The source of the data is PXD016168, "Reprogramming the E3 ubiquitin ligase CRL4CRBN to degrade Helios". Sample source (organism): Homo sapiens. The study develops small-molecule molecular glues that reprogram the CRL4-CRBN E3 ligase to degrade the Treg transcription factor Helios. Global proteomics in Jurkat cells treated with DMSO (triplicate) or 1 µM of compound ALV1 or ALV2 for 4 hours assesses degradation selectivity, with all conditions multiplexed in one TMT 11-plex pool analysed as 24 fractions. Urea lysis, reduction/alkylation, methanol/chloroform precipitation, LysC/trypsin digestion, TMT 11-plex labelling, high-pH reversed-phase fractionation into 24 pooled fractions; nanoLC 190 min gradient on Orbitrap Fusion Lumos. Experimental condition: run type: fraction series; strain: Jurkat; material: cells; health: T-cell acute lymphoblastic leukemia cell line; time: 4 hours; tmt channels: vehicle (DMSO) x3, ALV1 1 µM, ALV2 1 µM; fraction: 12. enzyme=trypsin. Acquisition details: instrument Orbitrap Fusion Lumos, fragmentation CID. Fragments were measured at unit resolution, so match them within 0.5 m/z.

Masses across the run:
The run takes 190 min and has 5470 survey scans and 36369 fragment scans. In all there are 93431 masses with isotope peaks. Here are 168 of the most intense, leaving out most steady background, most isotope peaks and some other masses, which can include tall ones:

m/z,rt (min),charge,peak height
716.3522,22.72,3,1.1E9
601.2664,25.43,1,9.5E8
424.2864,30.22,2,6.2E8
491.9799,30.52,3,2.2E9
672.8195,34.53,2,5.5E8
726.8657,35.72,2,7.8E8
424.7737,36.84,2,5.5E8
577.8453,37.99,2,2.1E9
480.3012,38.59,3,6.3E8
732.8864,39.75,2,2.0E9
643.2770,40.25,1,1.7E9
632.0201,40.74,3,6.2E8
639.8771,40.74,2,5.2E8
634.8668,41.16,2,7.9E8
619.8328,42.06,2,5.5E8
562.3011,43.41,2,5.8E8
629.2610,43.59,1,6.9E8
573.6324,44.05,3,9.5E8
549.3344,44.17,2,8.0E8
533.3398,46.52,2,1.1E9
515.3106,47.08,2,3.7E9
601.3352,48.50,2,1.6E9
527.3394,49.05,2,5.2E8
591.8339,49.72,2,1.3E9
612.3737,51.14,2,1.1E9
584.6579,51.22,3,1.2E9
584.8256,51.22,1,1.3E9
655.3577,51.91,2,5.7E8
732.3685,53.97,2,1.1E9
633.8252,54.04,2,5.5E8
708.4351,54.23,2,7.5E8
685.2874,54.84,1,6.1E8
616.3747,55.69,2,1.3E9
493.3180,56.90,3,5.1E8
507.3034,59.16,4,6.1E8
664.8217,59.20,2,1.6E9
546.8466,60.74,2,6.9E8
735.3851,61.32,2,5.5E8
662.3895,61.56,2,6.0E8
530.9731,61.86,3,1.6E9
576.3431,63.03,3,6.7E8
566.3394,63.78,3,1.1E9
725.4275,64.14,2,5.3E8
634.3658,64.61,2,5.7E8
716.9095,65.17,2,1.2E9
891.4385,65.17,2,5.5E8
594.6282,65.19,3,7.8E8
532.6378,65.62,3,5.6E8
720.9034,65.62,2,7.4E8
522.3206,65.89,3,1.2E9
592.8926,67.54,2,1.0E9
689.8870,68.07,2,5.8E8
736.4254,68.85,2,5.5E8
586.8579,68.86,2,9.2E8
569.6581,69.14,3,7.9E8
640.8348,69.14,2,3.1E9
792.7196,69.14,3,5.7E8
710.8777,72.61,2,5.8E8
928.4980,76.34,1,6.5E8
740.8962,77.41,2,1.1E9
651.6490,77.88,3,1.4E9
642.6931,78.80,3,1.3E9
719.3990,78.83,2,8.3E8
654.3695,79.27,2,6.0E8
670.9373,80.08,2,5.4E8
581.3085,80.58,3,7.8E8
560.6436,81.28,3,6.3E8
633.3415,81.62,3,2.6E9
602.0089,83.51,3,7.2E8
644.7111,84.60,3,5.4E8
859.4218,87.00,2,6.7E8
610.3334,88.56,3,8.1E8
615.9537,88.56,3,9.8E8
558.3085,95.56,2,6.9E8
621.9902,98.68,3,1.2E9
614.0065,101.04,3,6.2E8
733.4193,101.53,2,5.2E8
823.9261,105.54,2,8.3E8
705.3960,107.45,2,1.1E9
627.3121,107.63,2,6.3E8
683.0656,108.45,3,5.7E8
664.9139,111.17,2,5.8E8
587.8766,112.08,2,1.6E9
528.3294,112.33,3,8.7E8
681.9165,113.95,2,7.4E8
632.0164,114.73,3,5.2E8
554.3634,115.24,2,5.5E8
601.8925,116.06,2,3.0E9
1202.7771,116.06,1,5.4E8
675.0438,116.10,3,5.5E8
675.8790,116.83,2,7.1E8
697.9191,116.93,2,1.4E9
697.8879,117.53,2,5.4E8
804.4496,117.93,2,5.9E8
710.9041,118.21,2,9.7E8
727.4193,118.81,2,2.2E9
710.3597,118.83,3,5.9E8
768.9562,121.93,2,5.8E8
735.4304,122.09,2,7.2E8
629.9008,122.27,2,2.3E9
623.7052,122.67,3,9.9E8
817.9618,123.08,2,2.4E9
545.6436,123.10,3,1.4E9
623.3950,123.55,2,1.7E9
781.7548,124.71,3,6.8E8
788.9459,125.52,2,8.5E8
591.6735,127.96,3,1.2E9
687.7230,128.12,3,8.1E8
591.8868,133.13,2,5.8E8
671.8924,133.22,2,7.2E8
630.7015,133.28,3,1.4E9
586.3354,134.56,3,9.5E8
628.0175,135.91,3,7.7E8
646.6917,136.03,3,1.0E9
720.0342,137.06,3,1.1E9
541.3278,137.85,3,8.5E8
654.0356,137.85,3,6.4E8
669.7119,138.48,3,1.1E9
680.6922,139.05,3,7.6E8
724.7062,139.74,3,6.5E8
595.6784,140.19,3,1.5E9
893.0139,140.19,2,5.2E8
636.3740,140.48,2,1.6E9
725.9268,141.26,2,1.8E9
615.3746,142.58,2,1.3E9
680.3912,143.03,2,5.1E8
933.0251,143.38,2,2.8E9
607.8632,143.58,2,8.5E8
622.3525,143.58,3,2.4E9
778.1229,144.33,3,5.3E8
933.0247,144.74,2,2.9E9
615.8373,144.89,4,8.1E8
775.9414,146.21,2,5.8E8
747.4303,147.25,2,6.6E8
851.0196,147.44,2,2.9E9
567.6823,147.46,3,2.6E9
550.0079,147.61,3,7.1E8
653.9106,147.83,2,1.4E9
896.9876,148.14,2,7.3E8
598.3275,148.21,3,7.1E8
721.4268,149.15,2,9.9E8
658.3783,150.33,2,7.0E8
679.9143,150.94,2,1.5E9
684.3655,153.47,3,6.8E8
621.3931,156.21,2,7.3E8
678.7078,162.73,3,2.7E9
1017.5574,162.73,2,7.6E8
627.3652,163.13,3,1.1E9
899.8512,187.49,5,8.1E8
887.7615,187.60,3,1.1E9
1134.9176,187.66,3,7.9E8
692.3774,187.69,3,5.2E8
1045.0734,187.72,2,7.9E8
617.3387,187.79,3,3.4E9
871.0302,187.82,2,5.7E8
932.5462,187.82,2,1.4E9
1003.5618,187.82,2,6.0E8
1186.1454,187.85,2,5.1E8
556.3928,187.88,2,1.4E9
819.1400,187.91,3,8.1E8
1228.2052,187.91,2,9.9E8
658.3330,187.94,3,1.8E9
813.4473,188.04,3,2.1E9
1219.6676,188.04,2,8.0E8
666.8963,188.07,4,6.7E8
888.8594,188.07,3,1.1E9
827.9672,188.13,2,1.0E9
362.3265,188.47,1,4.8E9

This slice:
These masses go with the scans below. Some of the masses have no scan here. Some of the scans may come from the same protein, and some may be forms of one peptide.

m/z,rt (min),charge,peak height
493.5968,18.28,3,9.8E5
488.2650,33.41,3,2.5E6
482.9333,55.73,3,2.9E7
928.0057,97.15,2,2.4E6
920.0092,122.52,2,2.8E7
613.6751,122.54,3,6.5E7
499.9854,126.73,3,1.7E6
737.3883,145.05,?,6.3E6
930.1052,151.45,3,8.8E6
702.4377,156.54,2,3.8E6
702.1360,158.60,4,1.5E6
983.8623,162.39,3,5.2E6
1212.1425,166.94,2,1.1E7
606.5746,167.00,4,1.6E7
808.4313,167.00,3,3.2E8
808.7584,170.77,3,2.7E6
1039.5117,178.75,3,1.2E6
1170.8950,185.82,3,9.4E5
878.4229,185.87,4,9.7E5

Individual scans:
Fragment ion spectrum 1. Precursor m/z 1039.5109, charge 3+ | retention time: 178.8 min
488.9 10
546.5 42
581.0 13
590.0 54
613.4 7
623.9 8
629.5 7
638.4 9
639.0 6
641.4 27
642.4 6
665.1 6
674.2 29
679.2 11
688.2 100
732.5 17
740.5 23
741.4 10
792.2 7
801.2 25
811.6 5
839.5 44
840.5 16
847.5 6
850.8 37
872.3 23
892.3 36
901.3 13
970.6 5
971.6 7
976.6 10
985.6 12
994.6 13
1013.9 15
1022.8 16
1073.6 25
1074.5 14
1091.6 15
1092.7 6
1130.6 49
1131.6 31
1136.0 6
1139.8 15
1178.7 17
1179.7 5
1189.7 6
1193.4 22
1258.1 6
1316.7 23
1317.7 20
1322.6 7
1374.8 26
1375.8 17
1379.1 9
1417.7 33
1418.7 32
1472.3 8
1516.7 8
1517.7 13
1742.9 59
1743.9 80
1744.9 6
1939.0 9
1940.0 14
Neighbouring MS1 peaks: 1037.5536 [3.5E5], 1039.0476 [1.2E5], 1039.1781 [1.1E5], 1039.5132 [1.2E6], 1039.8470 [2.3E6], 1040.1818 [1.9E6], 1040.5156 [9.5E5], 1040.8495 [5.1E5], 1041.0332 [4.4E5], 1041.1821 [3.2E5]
Proposed peptide: [+229.1629]-GGPAEVVHDSPVPEVTWGPEDEELWR (99%)
Protein: Sterol regulatory element-binding protein cleavage-activating protein (SCAP, Q12770)
Peak identities:
mz,ion
488.9,b8²⁺ or y7²⁺
546.5,b9²⁺
590.0,b10²⁺
613.4,a5
638.4,b11²⁺
641.4,b5
642.4,b5 isotope
688.2,b12²⁺
732.5,y5
740.5,b6
741.4,b6 isotope
792.2,b14-H2O²⁺
801.2,b14²⁺
811.6,a7
839.5,b7
840.5,b7 isotope
847.5,y6
850.8,b15²⁺
872.3,y14²⁺
892.3,b16-H2O²⁺
901.3,b16²⁺
976.6,b8 or y7
1013.9,y17²⁺ or b18-H2O²⁺
1022.8,b18²⁺
1073.6,y8
1074.5,y8 isotope
1091.6,b9
1092.7,b9 isotope
1130.6,y9
1131.6,y9 isotope
1136.0,b20²⁺
1139.8,y19²⁺
1178.7,b10
1179.7,b10 isotope
1193.4,b21²⁺
1258.1,b22²⁺
1316.7,y10
1317.7,y10 isotope
1374.8,b12
1375.8,b12 isotope
1417.7,y11
1418.7,y11 isotope
1516.7,y12
1742.9,y14
1939.0,y16

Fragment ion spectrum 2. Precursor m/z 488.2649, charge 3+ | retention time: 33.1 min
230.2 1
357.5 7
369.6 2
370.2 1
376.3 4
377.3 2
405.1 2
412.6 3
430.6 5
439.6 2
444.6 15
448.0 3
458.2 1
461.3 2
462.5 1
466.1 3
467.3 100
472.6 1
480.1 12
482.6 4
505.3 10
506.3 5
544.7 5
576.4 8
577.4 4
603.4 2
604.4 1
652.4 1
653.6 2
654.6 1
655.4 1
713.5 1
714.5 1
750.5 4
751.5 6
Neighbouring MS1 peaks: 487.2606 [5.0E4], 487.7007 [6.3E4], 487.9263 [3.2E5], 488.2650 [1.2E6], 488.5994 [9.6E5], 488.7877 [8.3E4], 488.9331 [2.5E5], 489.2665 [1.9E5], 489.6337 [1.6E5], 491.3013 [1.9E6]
Proposed peptide: [+229.1629]-MELM[+15.9949]HAEK[+229.1629] (50%); alternatively [+229.1629]-M[+15.9949]ELMHAEK[+229.1629] (45%)
The peaks do not settle the modification site.
Protein: U3 small nucleolar RNA-associated protein 6 homolog (UTP6, Q9NYH9)
Peak identities, assuming the first:
mz,ion
357.5,y4²⁺
376.3,y1
430.6,y5²⁺
444.6,b5²⁺
480.1,b6²⁺
505.3,y2
576.4,y3
713.5,y4
750.5,b4

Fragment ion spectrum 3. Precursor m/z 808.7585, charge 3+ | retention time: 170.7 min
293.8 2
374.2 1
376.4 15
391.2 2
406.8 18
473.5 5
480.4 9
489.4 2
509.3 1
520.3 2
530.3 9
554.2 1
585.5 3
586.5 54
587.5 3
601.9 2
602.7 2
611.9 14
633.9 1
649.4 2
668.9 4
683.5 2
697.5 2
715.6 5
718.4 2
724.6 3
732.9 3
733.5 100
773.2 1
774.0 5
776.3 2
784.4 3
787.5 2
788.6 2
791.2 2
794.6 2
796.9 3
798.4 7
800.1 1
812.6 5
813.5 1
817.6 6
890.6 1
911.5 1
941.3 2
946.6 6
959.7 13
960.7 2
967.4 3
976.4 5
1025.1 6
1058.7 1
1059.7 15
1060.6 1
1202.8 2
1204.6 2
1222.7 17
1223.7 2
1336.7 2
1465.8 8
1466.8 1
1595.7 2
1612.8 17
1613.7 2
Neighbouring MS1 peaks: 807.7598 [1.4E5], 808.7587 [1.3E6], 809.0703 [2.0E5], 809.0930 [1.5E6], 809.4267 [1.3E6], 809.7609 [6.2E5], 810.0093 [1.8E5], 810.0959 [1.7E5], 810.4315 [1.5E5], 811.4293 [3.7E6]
Proposed peptide: [+229.1629]-Q[+0.9840]ETEVELYNEFPEPIK[+229.1629] (95%)
Protein: Ras-related protein Rab-7a (RAB7A, P51149)
Peak identities:
mz,ion
293.8,y3²⁺
376.4,y1
406.8,y5²⁺
480.4,y6²⁺
489.4,y2
530.3,b7²⁺
586.5,y3
587.5,y3 isotope
611.9,b8²⁺
668.9,b9²⁺
683.5,y9²⁺
697.5,y4-H2O
715.6,y4
718.4,b4
724.6,b10-H2O²⁺
733.5,b10²⁺
794.6,y5-H2O
812.6,y5
813.5,y5 isotope
817.6,b5
946.6,b6
959.7,y6
960.7,y6 isotope
1059.7,b7
1060.6,b7 isotope
1202.8,y8
1222.7,b8
1223.7,b8 isotope
1336.7,b9
1465.8,b10
1466.8,b10 isotope
1612.8,b11
1613.7,b11 isotope

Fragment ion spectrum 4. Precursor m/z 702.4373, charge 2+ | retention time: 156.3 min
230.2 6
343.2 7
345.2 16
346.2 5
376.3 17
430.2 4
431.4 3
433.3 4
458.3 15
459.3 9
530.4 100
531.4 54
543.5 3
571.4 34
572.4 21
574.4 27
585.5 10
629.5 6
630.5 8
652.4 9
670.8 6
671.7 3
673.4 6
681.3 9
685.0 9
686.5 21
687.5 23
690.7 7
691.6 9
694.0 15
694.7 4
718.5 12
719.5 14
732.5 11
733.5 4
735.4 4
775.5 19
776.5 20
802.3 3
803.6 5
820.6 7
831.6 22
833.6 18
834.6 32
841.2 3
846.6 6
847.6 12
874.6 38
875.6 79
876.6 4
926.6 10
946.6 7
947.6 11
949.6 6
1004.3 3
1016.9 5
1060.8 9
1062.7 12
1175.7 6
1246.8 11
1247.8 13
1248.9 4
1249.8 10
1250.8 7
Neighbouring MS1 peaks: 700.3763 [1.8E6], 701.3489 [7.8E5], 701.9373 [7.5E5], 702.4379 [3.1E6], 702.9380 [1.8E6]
Proposed peptide: [+229.1629]-DLLFGVPGK[+229.1629] (99%)
Protein: Sterol regulatory element-binding protein cleavage-activating protein (SCAP, Q12770)
Peak identities:
mz,ion
345.2,b1
376.3,y1
430.2,a2
433.3,y2
458.3,b2
530.4,y3
543.5,a3
571.4,b3
629.5,y4
686.5,y5
718.5,b4
775.5,b5
833.6,y6
846.6,a6
874.6,b6
946.6,y7

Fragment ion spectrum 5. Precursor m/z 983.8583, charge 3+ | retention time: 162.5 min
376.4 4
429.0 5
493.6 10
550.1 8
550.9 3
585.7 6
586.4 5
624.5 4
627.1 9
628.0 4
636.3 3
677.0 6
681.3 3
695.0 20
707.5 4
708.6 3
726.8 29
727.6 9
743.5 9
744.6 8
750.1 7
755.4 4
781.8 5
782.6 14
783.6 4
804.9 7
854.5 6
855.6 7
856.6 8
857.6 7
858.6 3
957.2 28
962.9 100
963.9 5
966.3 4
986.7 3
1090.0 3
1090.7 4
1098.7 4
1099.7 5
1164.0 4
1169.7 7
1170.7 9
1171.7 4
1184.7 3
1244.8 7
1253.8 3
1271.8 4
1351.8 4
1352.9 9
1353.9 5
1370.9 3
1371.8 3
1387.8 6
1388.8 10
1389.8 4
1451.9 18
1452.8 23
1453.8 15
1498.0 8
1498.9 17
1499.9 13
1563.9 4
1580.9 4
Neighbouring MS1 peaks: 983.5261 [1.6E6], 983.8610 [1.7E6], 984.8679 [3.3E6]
Proposed peptide: [+229.1629]-LNATN[+0.9840]IELATVQPGQNFHM[+15.9949]FTK[+229.1629] (50%); alternatively [+229.1629]-LN[+0.9840]ATNIELATVQPGQNFHM[+15.9949]FTK[+229.1629] (40%)
The peaks do not settle the modification site.
Protein: Proteasome subunit alpha type-5 (PSMA5, P28066)
Peak identities, assuming the first:
mz,ion
376.4,y1
624.5,y3
677.0,b11-H2O²⁺
726.8,y10²⁺
750.1,b12²⁺
986.7,b7
1099.7,b8
1169.7,y7
1170.7,b9
1171.7,b9 isotope
1253.8,b10-H2O
1271.8,b10
1352.9,b11-H2O
1353.9,b11-H2O isotope
1370.9,b11
1371.8,b11 isotope
1451.9,y10
1498.9,b12
1499.9,b12 isotope

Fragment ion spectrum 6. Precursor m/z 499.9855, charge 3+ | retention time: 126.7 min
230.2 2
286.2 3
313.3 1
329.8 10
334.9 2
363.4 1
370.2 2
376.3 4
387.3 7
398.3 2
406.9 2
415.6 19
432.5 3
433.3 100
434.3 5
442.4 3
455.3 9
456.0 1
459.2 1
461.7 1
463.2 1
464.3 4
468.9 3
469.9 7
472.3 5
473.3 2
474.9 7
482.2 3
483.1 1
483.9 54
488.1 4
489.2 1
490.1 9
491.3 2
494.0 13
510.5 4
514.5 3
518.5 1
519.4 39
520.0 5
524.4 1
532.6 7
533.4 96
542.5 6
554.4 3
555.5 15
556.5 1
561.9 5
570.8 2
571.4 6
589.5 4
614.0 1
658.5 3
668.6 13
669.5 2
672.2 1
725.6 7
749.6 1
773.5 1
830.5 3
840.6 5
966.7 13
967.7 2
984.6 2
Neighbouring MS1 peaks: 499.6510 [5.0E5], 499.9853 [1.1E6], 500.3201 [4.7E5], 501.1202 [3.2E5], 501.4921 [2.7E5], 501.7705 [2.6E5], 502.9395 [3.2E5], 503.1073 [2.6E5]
Proposed peptide: [+229.1629]-VIILGDS[-18.0106]GVGK[+229.1629] (80%); alternatively other (20%)
Protein: Ras-related protein Rab-7a (RAB7A, P51149), if the peptide is right
Peak identities:
mz,ion
329.8,y5²⁺
376.3,y1
387.3,y6²⁺
415.6,y7²⁺
433.3,y2
434.3,y2 isotope
442.4,b2
455.3,b7²⁺
472.3,y8²⁺
474.9,b8-H2O²⁺
483.9,b8²⁺
494.0,p-H2O³⁺
514.5,y3-H2O
532.6,y3
533.4,b9²⁺
555.5,b3
556.5,b3 isotope
561.9,b10²⁺
571.4,y4-H2O
589.5,y4
658.5,y5
668.6,b4
669.5,b4 isotope
725.6,b5
773.5,y6
830.5,y7
840.6,b6
966.7,b8
967.7,b8 isotope

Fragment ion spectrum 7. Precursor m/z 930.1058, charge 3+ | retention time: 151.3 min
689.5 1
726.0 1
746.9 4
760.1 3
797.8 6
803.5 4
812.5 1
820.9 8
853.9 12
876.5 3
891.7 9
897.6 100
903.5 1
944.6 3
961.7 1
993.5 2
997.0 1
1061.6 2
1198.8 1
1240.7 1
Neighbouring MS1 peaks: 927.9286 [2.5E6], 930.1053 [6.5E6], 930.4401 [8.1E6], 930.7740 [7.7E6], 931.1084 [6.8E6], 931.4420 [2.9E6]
Proposed peptide: [+229.1629]-DLGGAC[+57.0215]PPQDHDMQGLAERIS[+79.9663]VL (80%); alternatively other (20%)
Protein: Serine/threonine-protein kinase D2 (PRKD2, Q9BZL6), if the peptide is right
Peak identities:
mz,ion
746.9,b12²⁺
760.1,b19³⁺
797.8,b20³⁺
803.5,b6
820.9,b21-H3PO4³⁺
853.9,b21³⁺ or b22-H3PO4³⁺
876.5,b14²⁺
897.6,p-H3PO4³⁺
944.6,y17-H3PO4²⁺
1198.8,y11-H3PO4

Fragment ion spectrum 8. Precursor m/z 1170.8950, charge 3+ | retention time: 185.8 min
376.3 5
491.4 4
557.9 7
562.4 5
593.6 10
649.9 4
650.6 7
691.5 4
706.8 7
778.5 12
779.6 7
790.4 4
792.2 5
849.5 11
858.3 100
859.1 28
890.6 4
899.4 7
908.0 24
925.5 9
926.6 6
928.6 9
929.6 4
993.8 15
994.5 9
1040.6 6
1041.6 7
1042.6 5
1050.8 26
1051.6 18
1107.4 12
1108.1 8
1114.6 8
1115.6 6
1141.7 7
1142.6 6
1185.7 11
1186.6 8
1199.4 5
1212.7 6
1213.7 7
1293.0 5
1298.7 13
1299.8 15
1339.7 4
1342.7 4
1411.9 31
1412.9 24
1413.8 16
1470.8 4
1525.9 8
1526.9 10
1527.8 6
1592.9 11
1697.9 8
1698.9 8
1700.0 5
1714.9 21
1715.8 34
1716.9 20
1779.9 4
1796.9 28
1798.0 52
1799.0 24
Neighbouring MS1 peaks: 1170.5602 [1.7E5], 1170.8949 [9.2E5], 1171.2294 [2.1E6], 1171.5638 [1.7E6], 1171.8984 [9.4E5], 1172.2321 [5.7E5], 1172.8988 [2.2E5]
Proposed peptide: [+229.1629]-VPNDC[+57.0215]LGEALINGDVPM[+15.9949]EEATDFSEADK[+229.1629] (99%)
Protein: Serine/threonine-protein kinase D2 (PRKD2, Q9BZL6)
Peak identities:
mz,ion
376.3,y1
491.4,y2
562.4,y3
593.6,b9²⁺
691.5,y4
778.5,y5
779.6,y5 isotope
849.5,b14²⁺
858.3,y13²⁺
925.5,y6
926.6,y6 isotope
928.6,b6
929.6,b6 isotope
993.8,y16²⁺
1040.6,y7
1041.6,y17-H2O²⁺
1050.8,y17²⁺
1107.4,y18²⁺
1114.6,b8
1115.6,b8 isotope
1141.7,y8
1142.6,y8 isotope
1185.7,b9 or b20²⁺
1199.4,y20²⁺
1212.7,y9
1298.7,b10
1339.7,y23-H2O²⁺
1411.9,b11
1412.9,b11 isotope
1470.8,y11
1525.9,b12
1697.9,b14
1698.9,b14 isotope
1714.9,y13
1796.9,b15

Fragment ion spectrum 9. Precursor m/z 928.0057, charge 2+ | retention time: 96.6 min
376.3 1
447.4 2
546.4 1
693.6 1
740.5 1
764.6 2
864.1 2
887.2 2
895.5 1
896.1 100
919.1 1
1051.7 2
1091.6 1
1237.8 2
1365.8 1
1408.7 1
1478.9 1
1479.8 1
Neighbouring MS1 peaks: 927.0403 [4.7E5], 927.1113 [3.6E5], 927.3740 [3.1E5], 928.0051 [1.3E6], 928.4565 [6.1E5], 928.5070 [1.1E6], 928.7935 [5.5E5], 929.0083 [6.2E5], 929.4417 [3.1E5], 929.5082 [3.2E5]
Proposed peptide: [+229.1629]-M[+15.9949]LQGESAEAFVAK[+229.1629] (90%)
Protein: U3 small nucleolar RNA-associated protein 6 homolog (UTP6, Q9NYH9)
Peak identities:
mz,ion
376.3,y1
447.4,y2
546.4,y3
693.6,y4
764.6,y5
1091.6,b8
1479.8,b12

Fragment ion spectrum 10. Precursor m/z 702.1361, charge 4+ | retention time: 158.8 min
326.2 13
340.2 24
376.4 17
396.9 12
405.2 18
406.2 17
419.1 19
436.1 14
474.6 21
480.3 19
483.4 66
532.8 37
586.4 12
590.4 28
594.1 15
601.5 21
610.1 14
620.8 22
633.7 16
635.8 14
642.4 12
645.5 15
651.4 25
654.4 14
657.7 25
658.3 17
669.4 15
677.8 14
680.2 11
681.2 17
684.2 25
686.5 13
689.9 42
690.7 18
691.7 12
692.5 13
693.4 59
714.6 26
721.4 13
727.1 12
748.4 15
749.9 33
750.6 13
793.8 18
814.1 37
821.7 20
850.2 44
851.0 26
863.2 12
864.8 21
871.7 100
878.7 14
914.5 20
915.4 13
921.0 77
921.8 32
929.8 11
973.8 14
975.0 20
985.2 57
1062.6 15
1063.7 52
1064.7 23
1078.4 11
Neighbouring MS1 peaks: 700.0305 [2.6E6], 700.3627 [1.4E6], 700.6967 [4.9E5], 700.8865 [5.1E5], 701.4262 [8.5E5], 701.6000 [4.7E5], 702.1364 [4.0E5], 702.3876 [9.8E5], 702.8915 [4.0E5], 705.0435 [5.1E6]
Proposed peptide: [+229.1629]-LHNGWQVDQAILSEEDRVVVIR (99%)
Protein: Thioredoxin-like protein 4A (TXNL4A, P83876)
Peak identities:
mz,ion
326.2,b4²⁺
480.3,b2
483.4,b6²⁺
532.8,b7²⁺
590.4,b8²⁺
601.5,y10²⁺
651.4,b4
654.4,b9²⁺
689.9,b10²⁺
714.6,y12²⁺
749.9,y13²⁺
814.1,y14²⁺
871.7,y15²⁺
921.0,y16²⁺
985.2,y17²⁺
1078.4,y18²⁺

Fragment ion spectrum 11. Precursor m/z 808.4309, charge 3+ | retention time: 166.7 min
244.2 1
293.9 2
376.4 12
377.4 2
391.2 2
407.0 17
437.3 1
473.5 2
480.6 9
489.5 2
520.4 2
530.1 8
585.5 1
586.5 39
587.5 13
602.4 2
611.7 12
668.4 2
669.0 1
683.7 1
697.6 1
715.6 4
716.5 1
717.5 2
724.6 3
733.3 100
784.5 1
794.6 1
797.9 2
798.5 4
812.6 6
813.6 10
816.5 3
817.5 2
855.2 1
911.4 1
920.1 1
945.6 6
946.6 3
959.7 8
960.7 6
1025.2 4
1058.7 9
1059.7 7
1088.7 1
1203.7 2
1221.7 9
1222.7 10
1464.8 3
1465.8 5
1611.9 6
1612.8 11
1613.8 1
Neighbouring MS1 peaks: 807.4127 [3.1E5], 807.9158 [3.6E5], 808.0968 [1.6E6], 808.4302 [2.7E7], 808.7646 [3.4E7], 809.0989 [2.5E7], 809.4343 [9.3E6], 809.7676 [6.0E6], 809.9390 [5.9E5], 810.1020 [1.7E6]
Compared with scan 3, the neutral mass is about 0.98 Da lighter. Recurring here: that scan's y2, y3, y3²⁺, y4, y5, y5²⁺, y6 and y6²⁺.
Proposed peptide: [+229.1629]-QETEVELYNEFPEPIK[+229.1629] (99%)
Protein: Ras-related protein Rab-7a (RAB7A, P51149)
Peak identities:
mz,ion
293.9,y3²⁺
376.4,y1
377.4,y1 isotope
407.0,y5²⁺
473.5,b6²⁺
480.6,y6²⁺
489.5,y2
530.1,b7²⁺
586.5,y3
587.5,y3 isotope
611.7,b8²⁺
715.6,y4
716.5,y4 isotope
717.5,b4
733.3,b10²⁺
798.5,b5-H2O
812.6,y5
816.5,b5
817.5,b5 isotope
945.6,b6
946.6,b6 isotope
959.7,y6
960.7,y6 isotope
1058.7,b7
1059.7,b7 isotope
1088.7,y7
1221.7,b8
1464.8,b10
1611.9,b11

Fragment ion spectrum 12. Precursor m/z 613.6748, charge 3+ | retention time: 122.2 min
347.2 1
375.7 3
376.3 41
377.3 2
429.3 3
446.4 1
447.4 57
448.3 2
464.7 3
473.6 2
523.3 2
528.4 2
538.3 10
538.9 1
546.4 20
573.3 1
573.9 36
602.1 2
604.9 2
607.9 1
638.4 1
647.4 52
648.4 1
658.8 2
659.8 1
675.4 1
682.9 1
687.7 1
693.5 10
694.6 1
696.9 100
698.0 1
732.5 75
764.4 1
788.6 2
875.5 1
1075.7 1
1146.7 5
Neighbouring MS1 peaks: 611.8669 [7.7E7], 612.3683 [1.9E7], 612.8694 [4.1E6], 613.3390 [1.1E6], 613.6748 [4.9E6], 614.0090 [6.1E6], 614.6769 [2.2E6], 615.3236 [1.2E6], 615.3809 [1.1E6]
Compared with scan 9, the neutral mass is about 15.99 Da lighter. The peaks in common include scan 9's y1, y2, y3 and y4.
Proposed peptide: [+229.1629]-MLQGESAEAFVAK[+229.1629] (99%)
Protein: U3 small nucleolar RNA-associated protein 6 homolog (UTP6, Q9NYH9)
Peak identities:
mz,ion
376.3,y1
377.3,y1 isotope
447.4,y2
448.3,y2 isotope
464.7,b7-H2O²⁺
538.3,b8²⁺
546.4,y3
573.9,b9²⁺
647.4,b10²⁺
693.5,y4
694.6,y4 isotope
696.9,b11²⁺
732.5,b12²⁺
788.6,b5
875.5,b6
1146.7,b9

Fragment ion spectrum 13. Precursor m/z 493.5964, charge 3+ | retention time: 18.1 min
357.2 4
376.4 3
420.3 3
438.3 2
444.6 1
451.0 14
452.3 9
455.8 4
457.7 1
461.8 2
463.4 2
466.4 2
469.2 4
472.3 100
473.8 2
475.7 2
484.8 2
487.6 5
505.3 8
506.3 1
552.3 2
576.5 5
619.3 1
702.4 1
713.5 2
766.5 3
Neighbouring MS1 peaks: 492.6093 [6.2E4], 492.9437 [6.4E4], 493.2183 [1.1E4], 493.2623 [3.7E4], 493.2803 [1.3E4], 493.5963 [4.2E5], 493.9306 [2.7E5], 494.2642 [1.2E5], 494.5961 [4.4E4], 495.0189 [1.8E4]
Proposed peptide: [+229.1629]-M[+15.9949]ELM[+15.9949]HAEK[+229.1629] (99%)
Protein: U3 small nucleolar RNA-associated protein 6 homolog (UTP6, Q9NYH9)
Peak identities:
mz,ion
357.2,y4²⁺
376.4,y1
452.3,b5²⁺
505.3,y2
576.5,y3
713.5,y4
766.5,b4

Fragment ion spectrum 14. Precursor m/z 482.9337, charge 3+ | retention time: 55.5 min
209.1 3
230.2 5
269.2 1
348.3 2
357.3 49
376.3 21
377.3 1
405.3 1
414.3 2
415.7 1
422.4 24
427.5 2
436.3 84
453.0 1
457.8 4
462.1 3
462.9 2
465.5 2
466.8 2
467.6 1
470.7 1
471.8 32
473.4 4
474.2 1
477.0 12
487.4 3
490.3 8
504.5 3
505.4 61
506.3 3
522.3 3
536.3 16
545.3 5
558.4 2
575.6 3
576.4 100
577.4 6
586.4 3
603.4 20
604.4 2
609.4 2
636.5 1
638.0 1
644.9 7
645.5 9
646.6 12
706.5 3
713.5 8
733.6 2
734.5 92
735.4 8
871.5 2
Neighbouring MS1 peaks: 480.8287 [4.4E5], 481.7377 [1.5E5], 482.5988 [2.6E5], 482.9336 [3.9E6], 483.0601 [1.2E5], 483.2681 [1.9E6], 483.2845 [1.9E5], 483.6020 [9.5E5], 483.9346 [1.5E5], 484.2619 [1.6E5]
Compared with scan 13, the neutral mass is about 31.99 Da lighter. Recurring here: that scan's y1, y2, y3, y4 and y4²⁺. Moved by the same mass, divided by the ion's charge: scan 13's b4 to 734.5, b5²⁺ to 436.3.
Proposed peptide: [+229.1629]-MELMHAEK[+229.1629] (99%)
Protein: U3 small nucleolar RNA-associated protein 6 homolog (UTP6, Q9NYH9)
Peak identities:
mz,ion
357.3,y4²⁺
376.3,y1
377.3,y1 isotope
436.3,b5²⁺
471.8,b6²⁺
477.0,p-H2O³⁺
487.4,y2-H2O
490.3,b2
505.4,y2
506.3,y2 isotope
536.3,b7²⁺
576.4,y3
577.4,y3 isotope
603.4,b3
604.4,b3 isotope
713.5,y4
734.5,b4
735.4,b4 isotope

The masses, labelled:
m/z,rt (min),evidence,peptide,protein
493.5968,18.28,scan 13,[+229.1629]-M[+15.9949]ELM[+15.9949]HAEK[+229.1629],UTP6
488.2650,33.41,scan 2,[+229.1629]-MELM[+15.9949]HAEK[+229.1629] (site uncertain),UTP6
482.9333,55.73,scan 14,[+229.1629]-MELMHAEK[+229.1629],UTP6
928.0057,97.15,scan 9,[+229.1629]-M[+15.9949]LQGESAEAFVAK[+229.1629],UTP6
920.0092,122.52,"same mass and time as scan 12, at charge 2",[+229.1629]-MLQGESAEAFVAK[+229.1629],UTP6
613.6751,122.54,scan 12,[+229.1629]-MLQGESAEAFVAK[+229.1629],UTP6
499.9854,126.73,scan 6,[+229.1629]-VIILGDS[-18.0106]GVGK[+229.1629] (uncertain),"RAB7A, if the peptide is right"
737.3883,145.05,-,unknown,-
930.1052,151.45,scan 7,[+229.1629]-DLGGAC[+57.0215]PPQDHDMQGLAERIS[+79.9663]VL (uncertain),"PRKD2, if the peptide is right"
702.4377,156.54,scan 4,[+229.1629]-DLLFGVPGK[+229.1629],SCAP
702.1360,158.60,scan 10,[+229.1629]-LHNGWQVDQAILSEEDRVVVIR,TXNL4A
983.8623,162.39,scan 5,[+229.1629]-LNATN[+0.9840]IELATVQPGQNFHM[+15.9949]FTK[+229.1629] (site uncertain),PSMA5
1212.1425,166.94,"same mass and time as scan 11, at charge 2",[+229.1629]-QETEVELYNEFPEPIK[+229.1629],RAB7A
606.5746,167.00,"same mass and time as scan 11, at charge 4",[+229.1629]-QETEVELYNEFPEPIK[+229.1629],RAB7A
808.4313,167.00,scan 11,[+229.1629]-QETEVELYNEFPEPIK[+229.1629],RAB7A
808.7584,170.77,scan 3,[+229.1629]-Q[+0.9840]ETEVELYNEFPEPIK[+229.1629],RAB7A
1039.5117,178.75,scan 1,[+229.1629]-GGPAEVVHDSPVPEVTWGPEDEELWR,SCAP
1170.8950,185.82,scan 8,[+229.1629]-VPNDC[+57.0215]LGEALINGDVPM[+15.9949]EEATDFSEADK[+229.1629],PRKD2
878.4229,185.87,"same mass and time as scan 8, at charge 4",[+229.1629]-VPNDC[+57.0215]LGEALINGDVPM[+15.9949]EEATDFSEADK[+229.1629],PRKD2

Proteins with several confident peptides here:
- Scans 1 and 4: 2 peptides of Sterol regulatory element-binding protein cleavage-activating protein (SCAP, Q12770). These scans cover residues 211-219 and 601-626 of its 1279 residues.
- Scans 2, 9, 12, 13 and 14: 2 peptides of U3 small nucleolar RNA-associated protein 6 homolog (UTP6, Q9NYH9). These scans cover residues 185-192 and 576-588 of its 597 residues.